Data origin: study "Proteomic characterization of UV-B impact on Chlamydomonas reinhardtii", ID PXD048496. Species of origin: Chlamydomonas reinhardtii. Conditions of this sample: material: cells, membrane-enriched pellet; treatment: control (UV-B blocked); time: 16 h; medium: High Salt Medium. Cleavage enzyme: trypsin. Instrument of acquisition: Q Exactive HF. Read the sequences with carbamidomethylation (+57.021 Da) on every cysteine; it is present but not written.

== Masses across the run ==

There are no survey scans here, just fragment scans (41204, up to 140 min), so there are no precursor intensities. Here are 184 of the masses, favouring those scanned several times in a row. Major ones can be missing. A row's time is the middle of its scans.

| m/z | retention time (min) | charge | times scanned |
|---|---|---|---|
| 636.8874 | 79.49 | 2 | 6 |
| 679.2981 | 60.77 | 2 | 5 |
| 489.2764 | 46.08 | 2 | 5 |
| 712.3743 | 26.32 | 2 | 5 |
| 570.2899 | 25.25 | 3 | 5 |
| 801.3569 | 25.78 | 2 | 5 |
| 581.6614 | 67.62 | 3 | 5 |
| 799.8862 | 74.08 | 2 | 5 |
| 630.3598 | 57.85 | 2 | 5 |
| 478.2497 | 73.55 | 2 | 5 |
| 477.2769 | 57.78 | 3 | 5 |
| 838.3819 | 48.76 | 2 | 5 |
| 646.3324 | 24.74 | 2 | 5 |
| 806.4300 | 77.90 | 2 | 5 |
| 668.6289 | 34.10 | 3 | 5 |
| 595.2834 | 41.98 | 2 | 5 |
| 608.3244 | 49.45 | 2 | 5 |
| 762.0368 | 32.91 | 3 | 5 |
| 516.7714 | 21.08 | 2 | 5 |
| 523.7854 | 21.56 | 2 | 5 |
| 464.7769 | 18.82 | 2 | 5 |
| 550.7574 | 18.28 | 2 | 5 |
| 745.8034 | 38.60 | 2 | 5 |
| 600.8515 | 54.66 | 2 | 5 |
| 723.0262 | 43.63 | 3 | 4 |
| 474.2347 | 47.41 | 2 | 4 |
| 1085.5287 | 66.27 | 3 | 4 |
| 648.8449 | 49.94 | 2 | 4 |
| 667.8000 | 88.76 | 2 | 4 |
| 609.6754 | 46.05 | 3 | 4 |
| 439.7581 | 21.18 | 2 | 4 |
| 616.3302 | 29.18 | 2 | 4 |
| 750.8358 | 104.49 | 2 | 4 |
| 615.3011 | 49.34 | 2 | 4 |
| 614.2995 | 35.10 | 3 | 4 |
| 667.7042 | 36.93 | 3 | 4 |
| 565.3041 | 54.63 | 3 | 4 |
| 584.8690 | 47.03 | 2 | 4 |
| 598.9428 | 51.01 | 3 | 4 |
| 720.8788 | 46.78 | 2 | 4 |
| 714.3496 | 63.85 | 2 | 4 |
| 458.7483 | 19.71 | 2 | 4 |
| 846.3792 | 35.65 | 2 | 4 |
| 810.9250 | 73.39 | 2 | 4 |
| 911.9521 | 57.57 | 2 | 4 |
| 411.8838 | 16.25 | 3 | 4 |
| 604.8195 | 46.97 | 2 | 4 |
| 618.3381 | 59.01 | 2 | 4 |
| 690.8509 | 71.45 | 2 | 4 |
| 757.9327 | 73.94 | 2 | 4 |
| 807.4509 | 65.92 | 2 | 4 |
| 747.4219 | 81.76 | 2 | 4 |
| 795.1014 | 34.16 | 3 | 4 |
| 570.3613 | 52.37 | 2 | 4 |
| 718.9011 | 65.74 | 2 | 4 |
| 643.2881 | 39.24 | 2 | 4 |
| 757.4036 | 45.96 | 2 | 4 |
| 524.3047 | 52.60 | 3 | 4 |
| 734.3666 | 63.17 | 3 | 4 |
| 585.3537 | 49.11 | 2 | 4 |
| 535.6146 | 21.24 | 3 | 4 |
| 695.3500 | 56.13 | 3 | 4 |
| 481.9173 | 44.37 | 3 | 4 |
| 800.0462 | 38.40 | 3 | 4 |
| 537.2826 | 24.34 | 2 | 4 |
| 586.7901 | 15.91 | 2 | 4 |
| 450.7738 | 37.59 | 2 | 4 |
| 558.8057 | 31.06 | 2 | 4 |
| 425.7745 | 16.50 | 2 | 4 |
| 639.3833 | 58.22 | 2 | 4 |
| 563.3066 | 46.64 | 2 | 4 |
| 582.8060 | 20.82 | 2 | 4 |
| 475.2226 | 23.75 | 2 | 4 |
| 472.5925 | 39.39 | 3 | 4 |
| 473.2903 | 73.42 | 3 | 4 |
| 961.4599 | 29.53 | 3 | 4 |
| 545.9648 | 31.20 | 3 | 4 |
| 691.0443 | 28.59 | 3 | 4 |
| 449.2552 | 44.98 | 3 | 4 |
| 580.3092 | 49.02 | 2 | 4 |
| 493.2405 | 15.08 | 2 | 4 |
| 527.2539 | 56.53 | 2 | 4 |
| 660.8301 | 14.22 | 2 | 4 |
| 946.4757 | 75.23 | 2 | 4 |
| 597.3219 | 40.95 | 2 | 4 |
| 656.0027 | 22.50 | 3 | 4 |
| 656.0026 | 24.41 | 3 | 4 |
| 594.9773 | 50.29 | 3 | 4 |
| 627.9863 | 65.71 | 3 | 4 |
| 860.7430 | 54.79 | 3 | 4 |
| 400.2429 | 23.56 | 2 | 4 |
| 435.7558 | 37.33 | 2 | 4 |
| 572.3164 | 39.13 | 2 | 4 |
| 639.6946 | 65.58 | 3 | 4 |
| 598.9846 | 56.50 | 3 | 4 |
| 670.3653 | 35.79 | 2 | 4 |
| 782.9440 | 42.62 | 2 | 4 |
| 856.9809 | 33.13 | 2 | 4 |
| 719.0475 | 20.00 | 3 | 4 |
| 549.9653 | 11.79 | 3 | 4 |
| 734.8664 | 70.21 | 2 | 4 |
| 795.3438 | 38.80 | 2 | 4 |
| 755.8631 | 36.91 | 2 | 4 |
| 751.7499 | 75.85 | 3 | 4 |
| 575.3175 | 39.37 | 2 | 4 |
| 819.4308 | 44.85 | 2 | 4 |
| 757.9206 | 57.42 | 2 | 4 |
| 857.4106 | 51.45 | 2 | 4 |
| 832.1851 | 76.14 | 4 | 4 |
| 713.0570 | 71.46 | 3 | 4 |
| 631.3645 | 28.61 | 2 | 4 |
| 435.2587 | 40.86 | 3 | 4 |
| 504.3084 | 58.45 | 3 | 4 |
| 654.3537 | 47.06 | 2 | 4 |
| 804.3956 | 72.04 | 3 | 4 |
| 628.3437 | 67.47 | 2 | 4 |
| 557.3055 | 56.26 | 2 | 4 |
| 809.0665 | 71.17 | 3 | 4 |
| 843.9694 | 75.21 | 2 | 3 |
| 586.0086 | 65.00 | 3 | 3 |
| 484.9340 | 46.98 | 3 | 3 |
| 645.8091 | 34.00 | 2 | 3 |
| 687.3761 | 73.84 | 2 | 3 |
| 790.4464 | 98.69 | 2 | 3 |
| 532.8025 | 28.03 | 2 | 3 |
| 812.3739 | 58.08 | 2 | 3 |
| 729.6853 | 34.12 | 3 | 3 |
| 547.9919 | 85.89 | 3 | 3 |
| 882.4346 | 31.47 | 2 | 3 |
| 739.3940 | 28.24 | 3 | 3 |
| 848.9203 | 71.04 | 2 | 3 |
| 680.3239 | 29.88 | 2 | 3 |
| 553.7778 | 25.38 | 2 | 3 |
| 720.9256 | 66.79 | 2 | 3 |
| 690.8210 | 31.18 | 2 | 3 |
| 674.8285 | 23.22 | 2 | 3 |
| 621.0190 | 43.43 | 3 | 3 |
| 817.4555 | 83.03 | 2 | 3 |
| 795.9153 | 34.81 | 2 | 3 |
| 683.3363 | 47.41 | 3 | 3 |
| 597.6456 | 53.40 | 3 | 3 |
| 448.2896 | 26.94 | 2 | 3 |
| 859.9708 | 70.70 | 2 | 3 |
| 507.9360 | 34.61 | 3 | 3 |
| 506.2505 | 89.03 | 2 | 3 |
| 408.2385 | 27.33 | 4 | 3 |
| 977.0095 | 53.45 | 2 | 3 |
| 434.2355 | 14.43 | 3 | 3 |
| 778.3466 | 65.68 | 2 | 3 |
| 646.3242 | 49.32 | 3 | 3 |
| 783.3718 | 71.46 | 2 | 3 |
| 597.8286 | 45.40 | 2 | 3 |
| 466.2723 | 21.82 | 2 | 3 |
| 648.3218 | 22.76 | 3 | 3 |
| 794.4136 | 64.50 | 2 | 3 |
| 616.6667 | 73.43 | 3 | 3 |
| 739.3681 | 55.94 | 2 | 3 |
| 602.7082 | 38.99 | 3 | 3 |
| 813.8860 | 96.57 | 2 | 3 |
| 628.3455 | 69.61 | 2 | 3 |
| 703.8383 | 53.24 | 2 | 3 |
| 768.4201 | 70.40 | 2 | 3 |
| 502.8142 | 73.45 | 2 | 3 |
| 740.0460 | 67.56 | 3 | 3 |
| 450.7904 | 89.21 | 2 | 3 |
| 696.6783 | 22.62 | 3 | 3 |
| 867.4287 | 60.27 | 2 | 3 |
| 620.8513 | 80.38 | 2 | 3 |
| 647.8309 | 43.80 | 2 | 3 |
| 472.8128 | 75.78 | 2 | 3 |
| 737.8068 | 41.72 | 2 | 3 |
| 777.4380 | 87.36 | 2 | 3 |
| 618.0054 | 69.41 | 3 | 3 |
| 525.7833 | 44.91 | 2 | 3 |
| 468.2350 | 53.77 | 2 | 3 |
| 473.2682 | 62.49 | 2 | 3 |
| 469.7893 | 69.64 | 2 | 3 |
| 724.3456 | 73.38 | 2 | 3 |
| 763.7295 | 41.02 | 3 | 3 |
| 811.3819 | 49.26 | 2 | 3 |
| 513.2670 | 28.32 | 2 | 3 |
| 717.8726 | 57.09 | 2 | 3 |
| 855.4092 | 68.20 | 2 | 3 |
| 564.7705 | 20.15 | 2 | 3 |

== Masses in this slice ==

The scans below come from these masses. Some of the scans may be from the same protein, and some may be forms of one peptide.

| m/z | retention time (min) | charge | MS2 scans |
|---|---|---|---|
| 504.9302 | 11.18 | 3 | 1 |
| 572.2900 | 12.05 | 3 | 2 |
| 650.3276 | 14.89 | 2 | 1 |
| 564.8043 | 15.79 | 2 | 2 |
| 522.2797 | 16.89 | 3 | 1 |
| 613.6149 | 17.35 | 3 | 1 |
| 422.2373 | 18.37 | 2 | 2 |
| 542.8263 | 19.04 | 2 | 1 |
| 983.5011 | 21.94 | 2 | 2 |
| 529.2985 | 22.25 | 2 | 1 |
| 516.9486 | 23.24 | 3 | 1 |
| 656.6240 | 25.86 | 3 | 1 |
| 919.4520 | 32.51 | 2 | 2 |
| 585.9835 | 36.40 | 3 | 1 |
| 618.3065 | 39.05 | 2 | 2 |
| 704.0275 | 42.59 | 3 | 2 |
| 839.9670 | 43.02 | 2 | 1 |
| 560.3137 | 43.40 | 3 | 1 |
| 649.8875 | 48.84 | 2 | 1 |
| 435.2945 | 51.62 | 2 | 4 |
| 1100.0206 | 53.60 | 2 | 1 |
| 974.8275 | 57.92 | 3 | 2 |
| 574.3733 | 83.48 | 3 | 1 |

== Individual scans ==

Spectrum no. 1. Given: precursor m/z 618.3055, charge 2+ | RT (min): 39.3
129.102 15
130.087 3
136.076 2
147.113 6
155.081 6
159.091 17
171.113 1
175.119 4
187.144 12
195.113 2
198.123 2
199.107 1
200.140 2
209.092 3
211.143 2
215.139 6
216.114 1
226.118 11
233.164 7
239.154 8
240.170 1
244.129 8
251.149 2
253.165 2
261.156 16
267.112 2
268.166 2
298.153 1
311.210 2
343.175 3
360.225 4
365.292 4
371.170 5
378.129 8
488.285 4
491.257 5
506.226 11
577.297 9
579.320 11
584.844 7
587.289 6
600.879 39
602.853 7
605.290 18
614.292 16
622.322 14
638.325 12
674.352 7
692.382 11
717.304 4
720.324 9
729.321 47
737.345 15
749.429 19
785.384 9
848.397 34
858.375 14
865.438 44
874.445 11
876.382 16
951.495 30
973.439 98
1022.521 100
First choice: [+27.9949]-VGWKDDFVNK (fairly confident)
Explained peaks: 129.102 = y1-H2O; 130.087 = y1-NH3; 147.113 = y1; 159.091 = Imm-W; 244.129 = y2-NH3; 261.156 = y2; 343.175 = a3; 360.225 = y3; 371.170 = b3; 378.129 = int. DDF; 506.226 = int. KDDF; 605.290 = y5-NH3; 614.292 = b5; 622.322 = y5; 720.324 = y6-NH3; 729.321 = b6; 737.345 = y6; 848.397 = a7; 858.375 = b7-H2O; 865.438 = y7; 876.382 = b7

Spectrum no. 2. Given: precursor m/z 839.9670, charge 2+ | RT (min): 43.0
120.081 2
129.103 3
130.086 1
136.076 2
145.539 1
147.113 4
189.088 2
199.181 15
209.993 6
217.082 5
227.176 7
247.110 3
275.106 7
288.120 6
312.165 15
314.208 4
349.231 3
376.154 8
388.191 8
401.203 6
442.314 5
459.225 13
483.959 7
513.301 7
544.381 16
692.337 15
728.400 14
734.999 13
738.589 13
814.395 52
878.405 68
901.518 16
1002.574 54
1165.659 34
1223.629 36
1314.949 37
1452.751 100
First choice: LISEAYTEIDKAVVK (confident)
Explained peaks: 129.103 = y1-H2O; 130.086 = y1-NH3; 136.076 = Imm-Y; 147.113 = y1; 189.088 = int. SE-CO; 199.181 = a2; 217.082 = int. SE; 227.176 = b2; 288.120 = int. SEA; 314.208 = b3; 401.203 = int. ISEA; 544.381 = y5; 1002.574 = y9; 1165.659 = y10; 1452.751 = y13

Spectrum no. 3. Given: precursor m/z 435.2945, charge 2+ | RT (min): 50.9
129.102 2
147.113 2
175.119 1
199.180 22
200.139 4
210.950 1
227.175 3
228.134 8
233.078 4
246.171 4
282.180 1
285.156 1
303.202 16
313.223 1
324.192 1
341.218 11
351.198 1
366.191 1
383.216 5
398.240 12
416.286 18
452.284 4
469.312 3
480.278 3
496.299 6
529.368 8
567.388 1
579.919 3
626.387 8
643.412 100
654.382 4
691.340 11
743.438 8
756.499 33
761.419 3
First choice: LINLLGVK (confident)
Explained peaks: 129.102 = y1-H2O; 147.113 = y1; 199.180 = a2; 200.139 = int. IN-CO; 227.175 = b2; 228.134 = int. IN; 303.202 = y3; 313.223 = a3; 324.192 = b3-NH3; 341.218 = b3; 398.240 = int. NLLG; 416.286 = y4; 529.368 = y5; 567.388 = b5; 626.387 = y6-NH3; 643.412 = y6; 756.499 = y7

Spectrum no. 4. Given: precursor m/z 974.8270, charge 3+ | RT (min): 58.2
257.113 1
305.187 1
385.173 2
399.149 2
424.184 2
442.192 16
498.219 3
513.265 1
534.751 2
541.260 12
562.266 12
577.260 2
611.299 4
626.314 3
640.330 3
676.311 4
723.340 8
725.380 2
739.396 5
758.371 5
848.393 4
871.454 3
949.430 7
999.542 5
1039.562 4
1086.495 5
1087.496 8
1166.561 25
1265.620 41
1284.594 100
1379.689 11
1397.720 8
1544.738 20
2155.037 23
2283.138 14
First choice: [+27.9949]-VEQGVVKPGDEVIFLPTHTTANPCTGK (fairly confident)
Explained peaks: 257.113 = b2; 305.187 = y3; 385.173 = b3; 399.149 = int. PGDE; 424.184 = b4-H2O; 442.192 = b4; 498.219 = int. PGDEV; 513.265 = a5; 534.751 = y10-H2O^2; 541.260 = b5; 562.266 = y5; 611.299 = int. PGDEVI; 640.330 = b6; 676.311 = y6; 848.393 = y8; 949.430 = y9; 1086.495 = y10; 1166.561 = b11; 1265.620 = b12; 1284.594 = y12; 1379.689 = y13-H2O; 1544.738 = y14; 2155.037 = y20; 2283.138 = y21

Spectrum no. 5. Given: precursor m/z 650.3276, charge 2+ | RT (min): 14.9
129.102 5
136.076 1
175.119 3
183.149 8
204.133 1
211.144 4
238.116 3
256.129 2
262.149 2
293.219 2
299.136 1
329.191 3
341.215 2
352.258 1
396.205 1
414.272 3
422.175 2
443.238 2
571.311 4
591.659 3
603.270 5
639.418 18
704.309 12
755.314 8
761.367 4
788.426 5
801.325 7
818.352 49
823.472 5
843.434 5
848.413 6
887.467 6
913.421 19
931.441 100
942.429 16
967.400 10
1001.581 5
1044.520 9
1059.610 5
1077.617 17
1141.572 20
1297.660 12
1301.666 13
First choice: ASPILNTCNPGR (confident)
Explained peaks: 175.119 = y1; 183.149 = int. PI-CO; 211.144 = int. PI; 238.116 = b3-H2O; 256.129 = b3; 329.191 = y3; 341.215 = int. ILN; 443.238 = y4; 603.270 = y5; 704.309 = y6; 801.325 = y7-NH3; 818.352 = y7; 913.421 = y8-H2O; 931.441 = y8; 1044.520 = y9; 1141.572 = y10

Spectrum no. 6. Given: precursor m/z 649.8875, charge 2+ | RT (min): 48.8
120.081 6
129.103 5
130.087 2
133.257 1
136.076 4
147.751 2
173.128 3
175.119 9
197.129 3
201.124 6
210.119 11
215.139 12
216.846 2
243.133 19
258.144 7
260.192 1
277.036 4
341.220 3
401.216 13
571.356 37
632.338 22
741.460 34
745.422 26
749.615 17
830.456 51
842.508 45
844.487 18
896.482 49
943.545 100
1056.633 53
First choice: IEITTGIPTVVR (confident)
Explained peaks: 173.128 = int. TV-CO; 175.119 = y1; 201.124 = int. TV; 215.139 = a2; 243.133 = b2; 571.356 = y5; 741.460 = y7; 842.508 = y8; 943.545 = y9; 1056.633 = y10

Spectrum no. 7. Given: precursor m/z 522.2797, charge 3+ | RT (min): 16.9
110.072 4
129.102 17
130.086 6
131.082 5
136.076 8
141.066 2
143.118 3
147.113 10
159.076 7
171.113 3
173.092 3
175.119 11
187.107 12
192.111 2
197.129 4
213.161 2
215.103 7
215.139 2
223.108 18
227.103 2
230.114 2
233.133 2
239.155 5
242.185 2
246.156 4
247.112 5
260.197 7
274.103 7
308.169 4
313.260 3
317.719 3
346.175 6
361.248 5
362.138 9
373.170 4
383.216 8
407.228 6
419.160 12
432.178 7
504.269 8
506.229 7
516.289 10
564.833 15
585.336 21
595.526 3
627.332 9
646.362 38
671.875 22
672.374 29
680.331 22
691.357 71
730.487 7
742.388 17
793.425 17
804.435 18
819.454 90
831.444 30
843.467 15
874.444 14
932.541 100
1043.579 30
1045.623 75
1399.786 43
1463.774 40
First choice: TGDVM[+15.9949]ILKSDQTLK (confident)
Explained peaks: 129.102 = y1-H2O; 130.086 = y1-NH3; 131.082 = a2; 141.066 = b2-H2O; 147.113 = y1; 159.076 = b2; 187.107 = int. DV-CO; 197.129 = int. TL-H2O; 215.103 = int. DV; 215.139 = int. TL; 230.114 = int. QT; 242.185 = y2-H2O; 247.112 = int. VM[+15.9949]; 260.197 = y2; 274.103 = b3; 361.248 = y3; 362.138 = int. DVM[+15.9949]; 373.170 = b4; 419.160 = int. GDVM[+15.9949]; 646.362 = y11^2; 691.357 = y6; 819.454 = y7; 932.541 = y8; 1045.623 = y9; 1399.786 = y13-CH4SO; 1463.774 = y13

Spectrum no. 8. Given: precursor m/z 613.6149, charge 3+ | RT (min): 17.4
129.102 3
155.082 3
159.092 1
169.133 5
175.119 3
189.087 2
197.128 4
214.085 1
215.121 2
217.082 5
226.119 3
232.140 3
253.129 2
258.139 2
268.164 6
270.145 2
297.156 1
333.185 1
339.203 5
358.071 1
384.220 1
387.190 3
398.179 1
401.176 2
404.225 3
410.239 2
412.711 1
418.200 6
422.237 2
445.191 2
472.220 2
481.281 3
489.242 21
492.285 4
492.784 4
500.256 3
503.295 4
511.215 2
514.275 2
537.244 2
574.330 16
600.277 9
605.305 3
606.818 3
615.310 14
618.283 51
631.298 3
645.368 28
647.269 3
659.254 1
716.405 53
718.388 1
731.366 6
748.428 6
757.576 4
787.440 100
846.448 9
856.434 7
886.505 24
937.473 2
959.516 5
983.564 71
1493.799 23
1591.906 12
First choice: TDVEKFCNNIEAGEGR (confident)
Explained peaks: 175.119 = y1; 189.087 = a2; 217.082 = b2; 232.140 = y2; 401.176 = y4-NH3; 418.200 = y4; 445.191 = b4; 472.220 = y5-NH3; 489.242 = y5; 600.277 = y6-H2O; 618.283 = y6; 731.366 = y7
Probable co-eluting peptide: ATAPVAAAAVAASR (2+, m/z 613.85): 333.185 = y3; 404.225 = y4; 503.295 = y5; 574.330 = y6; 645.368 = y7; 716.405 = y8; 787.440 = y9; 886.505 = y10; 983.564 = y11

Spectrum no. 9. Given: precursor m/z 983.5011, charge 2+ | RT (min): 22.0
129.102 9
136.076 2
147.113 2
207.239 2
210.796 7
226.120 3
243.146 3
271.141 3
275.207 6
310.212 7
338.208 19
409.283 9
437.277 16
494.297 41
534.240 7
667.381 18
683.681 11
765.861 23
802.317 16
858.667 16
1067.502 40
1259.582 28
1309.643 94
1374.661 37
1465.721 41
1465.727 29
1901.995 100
First choice: [-17.0265]-QLIVGVNKM[+15.9949]DSDTAGYKK (fairly confident)
Explained peaks: 129.102 = y1-H2O; 136.076 = Imm-Y; 147.113 = y1; 271.141 = int. GVN; 275.207 = y2; 310.212 = a3; 338.208 = b3; 409.283 = a4; 437.277 = b4; 494.297 = b5; 667.381 = y6; 1067.502 = y10-CH4SO; 1259.582 = y11; 1309.643 = y12-CH4SO; 1465.727 = y14-CH4SO

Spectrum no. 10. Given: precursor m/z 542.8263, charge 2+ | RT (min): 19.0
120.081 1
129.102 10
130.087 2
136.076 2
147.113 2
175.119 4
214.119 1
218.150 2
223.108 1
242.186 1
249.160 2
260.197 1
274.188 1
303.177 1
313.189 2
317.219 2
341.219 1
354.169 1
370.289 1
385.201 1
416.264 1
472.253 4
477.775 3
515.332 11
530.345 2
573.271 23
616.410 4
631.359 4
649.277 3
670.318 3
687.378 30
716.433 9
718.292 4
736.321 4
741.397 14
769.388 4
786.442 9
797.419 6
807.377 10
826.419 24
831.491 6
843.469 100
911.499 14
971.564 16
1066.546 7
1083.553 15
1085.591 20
First choice: IKGVGDVLAGR (confident)
Explained peaks: 175.119 = y1; 214.119 = int. GVG; 242.186 = b2; 303.177 = y3; 341.219 = int. VLAG; 416.264 = y4; 477.775 = y10-NH3^2; 515.332 = y5; 687.378 = y7; 786.442 = y8; 843.469 = y9; 971.564 = y10

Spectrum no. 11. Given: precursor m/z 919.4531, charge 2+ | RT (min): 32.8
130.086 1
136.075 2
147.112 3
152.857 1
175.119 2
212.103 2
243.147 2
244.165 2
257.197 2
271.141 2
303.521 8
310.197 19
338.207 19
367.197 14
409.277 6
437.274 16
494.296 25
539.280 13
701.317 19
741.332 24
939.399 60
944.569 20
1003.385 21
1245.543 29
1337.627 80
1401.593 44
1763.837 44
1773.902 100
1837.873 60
Compared with scan 9, the neutral mass is about 128.10 Da lighter. The peaks in common include scan 9's b3, b4, b5 and y1. Shifted by that mass: that scan's y6 to 539.280 (y5 here).
First choice: [-17.0265]-QLIVGVNKM[+15.9949]DSDTAGYK (confident)
Explained peaks: 130.086 = y1-NH3; 136.075 = Imm-Y; 147.112 = y1; 271.141 = int. GVN; 338.207 = b3; 367.197 = y3; 409.277 = a4; 437.274 = b4; 494.296 = b5; 539.280 = y5; 701.317 = y13^2; 741.332 = y7; 939.399 = y9-CH4SO; 1245.543 = y11; 1337.627 = y13-CH4SO

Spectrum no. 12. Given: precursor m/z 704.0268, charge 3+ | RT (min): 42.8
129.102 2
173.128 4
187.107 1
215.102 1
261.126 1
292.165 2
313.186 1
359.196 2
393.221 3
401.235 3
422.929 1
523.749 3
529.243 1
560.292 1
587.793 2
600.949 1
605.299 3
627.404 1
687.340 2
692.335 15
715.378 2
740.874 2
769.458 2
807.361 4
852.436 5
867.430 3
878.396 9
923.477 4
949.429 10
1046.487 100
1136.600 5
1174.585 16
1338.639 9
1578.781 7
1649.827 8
First choice: TVLM[+15.9949]AAGLYKPAADSPDFAR (confident)
Explained peaks: 173.128 = a2; 261.126 = int. LM[+15.9949]; 292.165 = int. YK; 313.186 = int. AAGL; 393.221 = y3; 523.749 = y10^2; 587.793 = y11^2; 605.299 = y5; 692.335 = y6; 807.361 = y7; 878.396 = y8; 949.429 = y9; 1046.487 = y10; 1174.585 = y11; 1578.781 = y15; 1649.827 = y16

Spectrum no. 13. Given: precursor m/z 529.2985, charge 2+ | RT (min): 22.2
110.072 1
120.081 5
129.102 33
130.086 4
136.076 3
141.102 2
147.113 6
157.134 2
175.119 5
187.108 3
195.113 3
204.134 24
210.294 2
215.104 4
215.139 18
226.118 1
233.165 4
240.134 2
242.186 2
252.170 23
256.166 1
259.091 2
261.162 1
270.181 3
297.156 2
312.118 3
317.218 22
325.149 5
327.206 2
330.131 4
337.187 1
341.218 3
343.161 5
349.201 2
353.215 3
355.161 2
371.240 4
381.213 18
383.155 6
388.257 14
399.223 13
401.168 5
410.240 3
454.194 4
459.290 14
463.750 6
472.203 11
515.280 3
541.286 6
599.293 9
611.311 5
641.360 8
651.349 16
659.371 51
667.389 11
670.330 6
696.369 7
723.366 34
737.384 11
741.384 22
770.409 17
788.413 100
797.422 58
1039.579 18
First choice: [+27.9949]-LKEEAAALGK (fairly confident)
Explained peaks: 129.102 = y1-H2O; 130.086 = y1-NH3; 147.113 = y1; 187.108 = y2-NH3; 204.134 = y2; 242.186 = a2; 252.170 = b2-H2O; 256.166 = int. AAL; 259.091 = int. EE; 270.181 = b2; 312.118 = int. EEA-H2O; 317.218 = y3; 330.131 = int. EEA; 343.161 = int. EAAA; 381.213 = b3-H2O; 388.257 = y4; 399.223 = b3; 401.168 = int. EEAA; 459.290 = y5; 641.360 = y7-H2O; 659.371 = y7; 723.366 = b7-H2O; 741.384 = b7; 770.409 = y8-H2O; 788.413 = y8

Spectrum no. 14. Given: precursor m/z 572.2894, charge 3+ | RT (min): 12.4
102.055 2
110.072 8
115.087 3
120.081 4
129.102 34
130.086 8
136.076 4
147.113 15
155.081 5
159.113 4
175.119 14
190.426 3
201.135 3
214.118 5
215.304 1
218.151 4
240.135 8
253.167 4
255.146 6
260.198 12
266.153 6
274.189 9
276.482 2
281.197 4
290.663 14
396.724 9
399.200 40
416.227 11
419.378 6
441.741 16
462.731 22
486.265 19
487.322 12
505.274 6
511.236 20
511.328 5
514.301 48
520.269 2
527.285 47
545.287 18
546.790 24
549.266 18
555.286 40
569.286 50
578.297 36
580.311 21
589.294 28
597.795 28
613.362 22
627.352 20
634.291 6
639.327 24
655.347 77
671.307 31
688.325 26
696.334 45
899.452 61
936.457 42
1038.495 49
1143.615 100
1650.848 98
First choice: [+27.9949]-RVDKAGPGDNVGM[+15.9949]NIK (leaning)
Explained peaks: 129.102 = y1-H2O; 130.086 = y1-NH3; 147.113 = y1; 255.146 = b4-H2O^2; 260.198 = y2; 290.663 = b5-H2O^2; 399.200 = b3; 462.731 = b9^2; 511.236 = b10-NH3^2; 514.301 = y5-CH4SO; 527.285 = b4; 569.286 = b11^2; 578.297 = y5; 580.311 = b5-H2O; 589.294 = b12-NH3^2; 597.795 = b12^2; 655.347 = b6; 671.307 = b13^2; 899.452 = y9-CH4SO; 1038.495 = b10

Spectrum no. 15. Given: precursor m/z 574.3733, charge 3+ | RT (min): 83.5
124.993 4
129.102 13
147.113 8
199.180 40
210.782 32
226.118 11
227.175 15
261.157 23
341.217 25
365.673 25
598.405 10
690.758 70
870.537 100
Compared with scan 3, this peptide measures about 851.52 Da heavier. Shared peaks include that scan's b2, b3 and y1.
First choice: LINLLGVKQLIVGVNK (fairly confident)
Explained peaks: 129.102 = y1-H2O; 147.113 = y1; 199.180 = a2; 227.175 = b2; 261.157 = y2; 341.217 = b3; 870.537 = y8

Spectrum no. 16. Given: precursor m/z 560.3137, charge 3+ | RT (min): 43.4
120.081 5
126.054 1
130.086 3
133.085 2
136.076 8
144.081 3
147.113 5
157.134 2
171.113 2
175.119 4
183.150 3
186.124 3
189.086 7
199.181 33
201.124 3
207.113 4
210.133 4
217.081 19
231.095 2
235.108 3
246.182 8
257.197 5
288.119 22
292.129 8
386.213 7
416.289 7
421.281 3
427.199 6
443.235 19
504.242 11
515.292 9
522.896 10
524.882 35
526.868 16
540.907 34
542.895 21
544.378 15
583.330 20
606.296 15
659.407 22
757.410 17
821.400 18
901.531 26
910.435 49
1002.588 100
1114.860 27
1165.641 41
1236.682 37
The same neutral mass as scan 2, in a different charge state and at about the same time. Shared peaks include that scan's y1, y5, y9 and y10.
First choice: LISEAYTEIDKAVVK (confident)
Explained peaks: 130.086 = y1-NH3; 136.076 = Imm-Y; 147.113 = y1; 171.113 = int. AV; 189.086 = int. SE-CO; 199.181 = a2; 201.124 = int. IS; 207.113 = int. AY-CO; 217.081 = int. SE; 231.095 = int. TE; 235.108 = int. AY; 246.182 = y2; 288.119 = int. SEA; 416.289 = y4; 544.378 = y5; 583.330 = y10^2; 659.407 = y6; 901.531 = y8; 1002.588 = y9; 1165.641 = y10; 1236.682 = y11

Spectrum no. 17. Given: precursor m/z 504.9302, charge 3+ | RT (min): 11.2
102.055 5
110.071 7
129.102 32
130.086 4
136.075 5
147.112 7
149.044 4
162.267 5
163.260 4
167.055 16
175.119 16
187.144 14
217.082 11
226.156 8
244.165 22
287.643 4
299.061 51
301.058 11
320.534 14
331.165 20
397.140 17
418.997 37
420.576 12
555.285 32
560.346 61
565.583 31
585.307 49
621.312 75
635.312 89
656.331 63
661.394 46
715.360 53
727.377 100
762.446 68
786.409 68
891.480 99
First choice: GLREEAAAEGREPK (fairly confident)
Explained peaks: 102.055 = Imm-E; 129.102 = y1-H2O; 130.086 = y1-NH3; 147.112 = y1; 226.156 = y2-H2O; 244.165 = y2; 585.307 = b5; 635.312 = b12^2; 656.331 = b6; 715.360 = y6; 727.377 = b7; 786.409 = y7

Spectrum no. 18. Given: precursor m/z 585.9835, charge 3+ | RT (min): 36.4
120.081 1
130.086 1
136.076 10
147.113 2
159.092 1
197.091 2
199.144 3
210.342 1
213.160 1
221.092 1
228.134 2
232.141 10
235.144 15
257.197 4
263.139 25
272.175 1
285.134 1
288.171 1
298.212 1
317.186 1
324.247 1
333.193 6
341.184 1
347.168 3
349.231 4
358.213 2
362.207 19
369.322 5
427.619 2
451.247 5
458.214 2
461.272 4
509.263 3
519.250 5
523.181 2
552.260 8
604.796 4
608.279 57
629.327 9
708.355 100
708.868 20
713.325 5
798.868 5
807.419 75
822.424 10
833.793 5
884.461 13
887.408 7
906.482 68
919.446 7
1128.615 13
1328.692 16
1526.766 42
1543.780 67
First choice: IVQSAENLGEVLRGDR (confident)
Explained peaks: 213.160 = b2; 347.168 = y3; 358.213 = y6^2; 451.247 = y8^2; 629.327 = y11^2; 708.355 = y13^2; 884.461 = y8-NH3; 1128.615 = y10; 1328.692 = y12; 1526.766 = y14-NH3; 1543.780 = y14

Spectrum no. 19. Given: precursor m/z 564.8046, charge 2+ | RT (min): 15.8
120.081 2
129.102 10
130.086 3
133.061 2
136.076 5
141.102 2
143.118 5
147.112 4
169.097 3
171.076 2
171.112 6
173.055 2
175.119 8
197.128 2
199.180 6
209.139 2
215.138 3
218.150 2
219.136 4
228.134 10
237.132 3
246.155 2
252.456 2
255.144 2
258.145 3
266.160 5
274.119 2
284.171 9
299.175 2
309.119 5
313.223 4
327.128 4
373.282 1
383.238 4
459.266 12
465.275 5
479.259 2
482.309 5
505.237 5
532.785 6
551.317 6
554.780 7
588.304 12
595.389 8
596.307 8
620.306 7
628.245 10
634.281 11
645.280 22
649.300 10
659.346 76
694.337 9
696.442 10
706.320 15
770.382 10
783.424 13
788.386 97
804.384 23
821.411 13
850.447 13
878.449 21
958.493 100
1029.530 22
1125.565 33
First choice: VAGLEAEAAAAR (confident)
Explained peaks: 143.118 = a2; 171.112 = b2; 175.119 = y1; 228.134 = b3; 246.155 = y2; 459.266 = y5; 588.304 = y6; 659.346 = y7; 770.382 = y8-H2O; 788.386 = y8; 958.493 = y10; 1029.530 = y11

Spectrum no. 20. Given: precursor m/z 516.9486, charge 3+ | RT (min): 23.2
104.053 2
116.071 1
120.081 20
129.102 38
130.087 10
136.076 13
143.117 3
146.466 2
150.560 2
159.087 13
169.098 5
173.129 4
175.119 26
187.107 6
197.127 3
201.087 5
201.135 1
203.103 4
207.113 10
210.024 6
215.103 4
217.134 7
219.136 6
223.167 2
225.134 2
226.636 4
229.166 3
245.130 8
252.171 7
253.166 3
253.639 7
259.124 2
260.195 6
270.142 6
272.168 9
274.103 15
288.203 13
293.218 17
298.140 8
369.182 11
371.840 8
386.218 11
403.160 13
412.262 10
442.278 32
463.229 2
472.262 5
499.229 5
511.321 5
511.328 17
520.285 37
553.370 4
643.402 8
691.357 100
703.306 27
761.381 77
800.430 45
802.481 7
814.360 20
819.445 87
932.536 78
Against scan 7, the neutral mass is about 15.99 Da lighter. Recurring here: scan 7's b3, y2, y6, y7 and y8.
First choice: TGDVMILKSDQTLK (fairly confident)
Explained peaks: 104.053 = Imm-M; 129.102 = y1-H2O; 130.087 = y1-NH3; 260.195 = y2; 274.103 = b3; 403.160 = int. GDVM; 691.357 = y6; 819.445 = y7; 932.536 = y8

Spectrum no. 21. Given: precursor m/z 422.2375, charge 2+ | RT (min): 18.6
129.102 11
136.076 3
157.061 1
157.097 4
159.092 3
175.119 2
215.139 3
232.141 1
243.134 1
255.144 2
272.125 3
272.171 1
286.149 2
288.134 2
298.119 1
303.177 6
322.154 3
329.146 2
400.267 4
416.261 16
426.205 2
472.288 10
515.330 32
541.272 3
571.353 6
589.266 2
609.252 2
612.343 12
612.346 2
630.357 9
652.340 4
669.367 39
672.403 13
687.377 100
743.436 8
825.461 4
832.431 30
Compared with scan 10, this peptide measures about 241.18 Da lighter. The peaks in common include scan 10's y1, y3, y4, y5 and y7.
First choice: GVGDVLAGR (confident)
Explained peaks: 129.102 = a2; 157.097 = b2; 175.119 = y1; 232.141 = y2; 272.125 = int. VGD; 286.149 = y3-NH3; 303.177 = y3; 329.146 = b4; 416.261 = y4; 515.330 = y5; 612.346 = y6-H2O; 630.357 = y6; 687.377 = y7

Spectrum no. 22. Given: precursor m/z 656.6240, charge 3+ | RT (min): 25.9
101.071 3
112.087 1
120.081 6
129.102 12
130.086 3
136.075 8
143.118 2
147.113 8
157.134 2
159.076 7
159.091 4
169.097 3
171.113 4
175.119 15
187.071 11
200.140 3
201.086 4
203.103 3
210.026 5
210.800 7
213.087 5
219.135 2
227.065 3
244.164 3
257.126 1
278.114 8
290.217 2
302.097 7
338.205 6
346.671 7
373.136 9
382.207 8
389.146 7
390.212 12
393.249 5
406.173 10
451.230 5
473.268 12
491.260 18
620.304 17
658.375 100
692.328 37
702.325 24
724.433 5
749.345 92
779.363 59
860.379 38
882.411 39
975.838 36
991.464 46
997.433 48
First choice: YNQLEAGEDAQEETGWK (fairly confident)
Explained peaks: 101.071 = Imm-Q; 129.102 = y1-H2O; 130.086 = y1-NH3; 136.075 = Imm-Y; 147.113 = y1; 159.091 = Imm-W; 278.114 = b2; 302.097 = int. GED; 373.136 = int. AGED; 389.146 = b3-NH3; 390.212 = y3; 406.173 = b3; 491.260 = y4; 620.304 = y5; 749.345 = y6; 860.379 = y7-NH3

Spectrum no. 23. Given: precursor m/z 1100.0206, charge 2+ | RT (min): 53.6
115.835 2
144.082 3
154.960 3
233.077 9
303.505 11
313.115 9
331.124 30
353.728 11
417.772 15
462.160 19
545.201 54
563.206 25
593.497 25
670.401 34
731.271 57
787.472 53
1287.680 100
First choice: [+27.9949]-STNMTWYSGQEVVNLKGEK (tentative)
Explained peaks: 313.115 = b3-H2O; 331.124 = b3; 462.160 = b4; 545.201 = b5-H2O; 563.206 = b5; 731.271 = b6-H2O; 787.472 = y7; 1287.680 = y12

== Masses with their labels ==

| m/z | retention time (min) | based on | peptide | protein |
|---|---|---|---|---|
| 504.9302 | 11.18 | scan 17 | GLREEAAAEGREPK | CBS domain-containing protein (A0A2K3D1M9) |
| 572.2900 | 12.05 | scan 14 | [+27.9949]-RVDKAGPGDNVGM[+15.9949]NIK (uncertain) | Elongation factor Tu, chloroplastic (A0A2K3D3E1), if the peptide is right |
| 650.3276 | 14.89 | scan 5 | ASPILNTCNPGR | Transmembrane 9 superfamily member (A8IIL1) |
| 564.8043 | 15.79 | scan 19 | VAGLEAEAAAAR | Uncharacterized protein (A0A2K3DMB8) |
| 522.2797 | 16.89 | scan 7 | TGDVM[+15.9949]ILKSDQTLK | Elongation factor Tu, chloroplastic (A0A2K3D3E1) |
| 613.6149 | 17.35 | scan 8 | TDVEKFCNNIEAGEGR | Golgi apparatus protein 1 (A0A2K3D2H8) |
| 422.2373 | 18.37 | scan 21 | GVGDVLAGR | Elongation factor Tu, chloroplastic (A0A2K3D3E1) |
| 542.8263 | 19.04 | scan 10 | IKGVGDVLAGR | Elongation factor Tu, chloroplastic (A0A2K3D3E1) |
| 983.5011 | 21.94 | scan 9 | [-17.0265]-QLIVGVNKM[+15.9949]DSDTAGYKK | Elongation factor Tu, chloroplastic (A0A2K3D3E1) |
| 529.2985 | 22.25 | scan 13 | [+27.9949]-LKEEAAALGK | Elongation factor Tu, chloroplastic (A0A2K3D3E1) |
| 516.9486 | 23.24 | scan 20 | TGDVMILKSDQTLK | Elongation factor Tu, chloroplastic (A0A2K3D3E1) |
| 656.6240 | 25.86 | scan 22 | YNQLEAGEDAQEETGWK | Transmembrane 9 superfamily member (A8IIL1) |
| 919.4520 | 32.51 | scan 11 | [-17.0265]-QLIVGVNKM[+15.9949]DSDTAGYK | Elongation factor Tu, chloroplastic (A0A2K3D3E1) |
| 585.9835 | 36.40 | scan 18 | IVQSAENLGEVLRGDR | Transmembrane 9 superfamily member (A8IIL1) |
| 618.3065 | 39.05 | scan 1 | [+27.9949]-VGWKDDFVNK | Elongation factor Tu, chloroplastic (A0A2K3D3E1) |
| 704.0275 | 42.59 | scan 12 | TVLM[+15.9949]AAGLYKPAADSPDFAR | Uncharacterized protein (A8JDN4) |
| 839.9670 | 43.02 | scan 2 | LISEAYTEIDKAVVK | Uncharacterized protein (A8JDN4) |
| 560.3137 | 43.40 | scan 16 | LISEAYTEIDKAVVK | Uncharacterized protein (A8JDN4) |
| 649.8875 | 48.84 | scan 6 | IEITTGIPTVVR | Golgi apparatus protein 1 (A0A2K3D2H8) |
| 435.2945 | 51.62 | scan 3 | LINLLGVK | Elongation factor Tu, chloroplastic (A0A2K3D3E1) |
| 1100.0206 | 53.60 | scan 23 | [+27.9949]-STNMTWYSGQEVVNLKGEK (only a guess) | Elongation factor Tu, chloroplastic (A0A2K3D3E1), if the peptide is right |
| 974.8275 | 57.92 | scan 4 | [+27.9949]-VEQGVVKPGDEVIFLPTHTTANPCTGK | Elongation factor Tu, chloroplastic (A0A2K3D3E1) |
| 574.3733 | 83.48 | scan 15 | LINLLGVKQLIVGVNK | Elongation factor Tu, chloroplastic (A0A2K3D3E1) |

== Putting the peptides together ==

- Scans 1, 3, 4, 7, 9, 10, 11, 13, 15, 20 and 21: 10 peptides of Elongation factor Tu, chloroplastic (CHLRE_12g498600v5, A0A2K3D3E1). These scans cover residues 81-90, 185-210, 227-236, 308-345 and 380-393 of its 502 residues. Scans 14 and 23 may belong here too.
- Scans 2, 12 and 16: 2 peptides of Uncharacterized protein (CHLRE_12g494750v5, A8JDN4). These scans cover residues 105-119 and 140-159 of its 166 residues.
- Scans 5, 18 and 22: 3 peptides of Transmembrane 9 superfamily member (CHLRE_10g439850v5, A8IIL1). These scans cover residues 66-81, 215-226 and 309-325 of its 639 residues.
- Scans 6 and 8: 2 peptides of Golgi apparatus protein 1 (CHLRE_12g512000v5, A0A2K3D2H8). These scans cover residues 755-770 and 1027-1038 of its 1094 residues.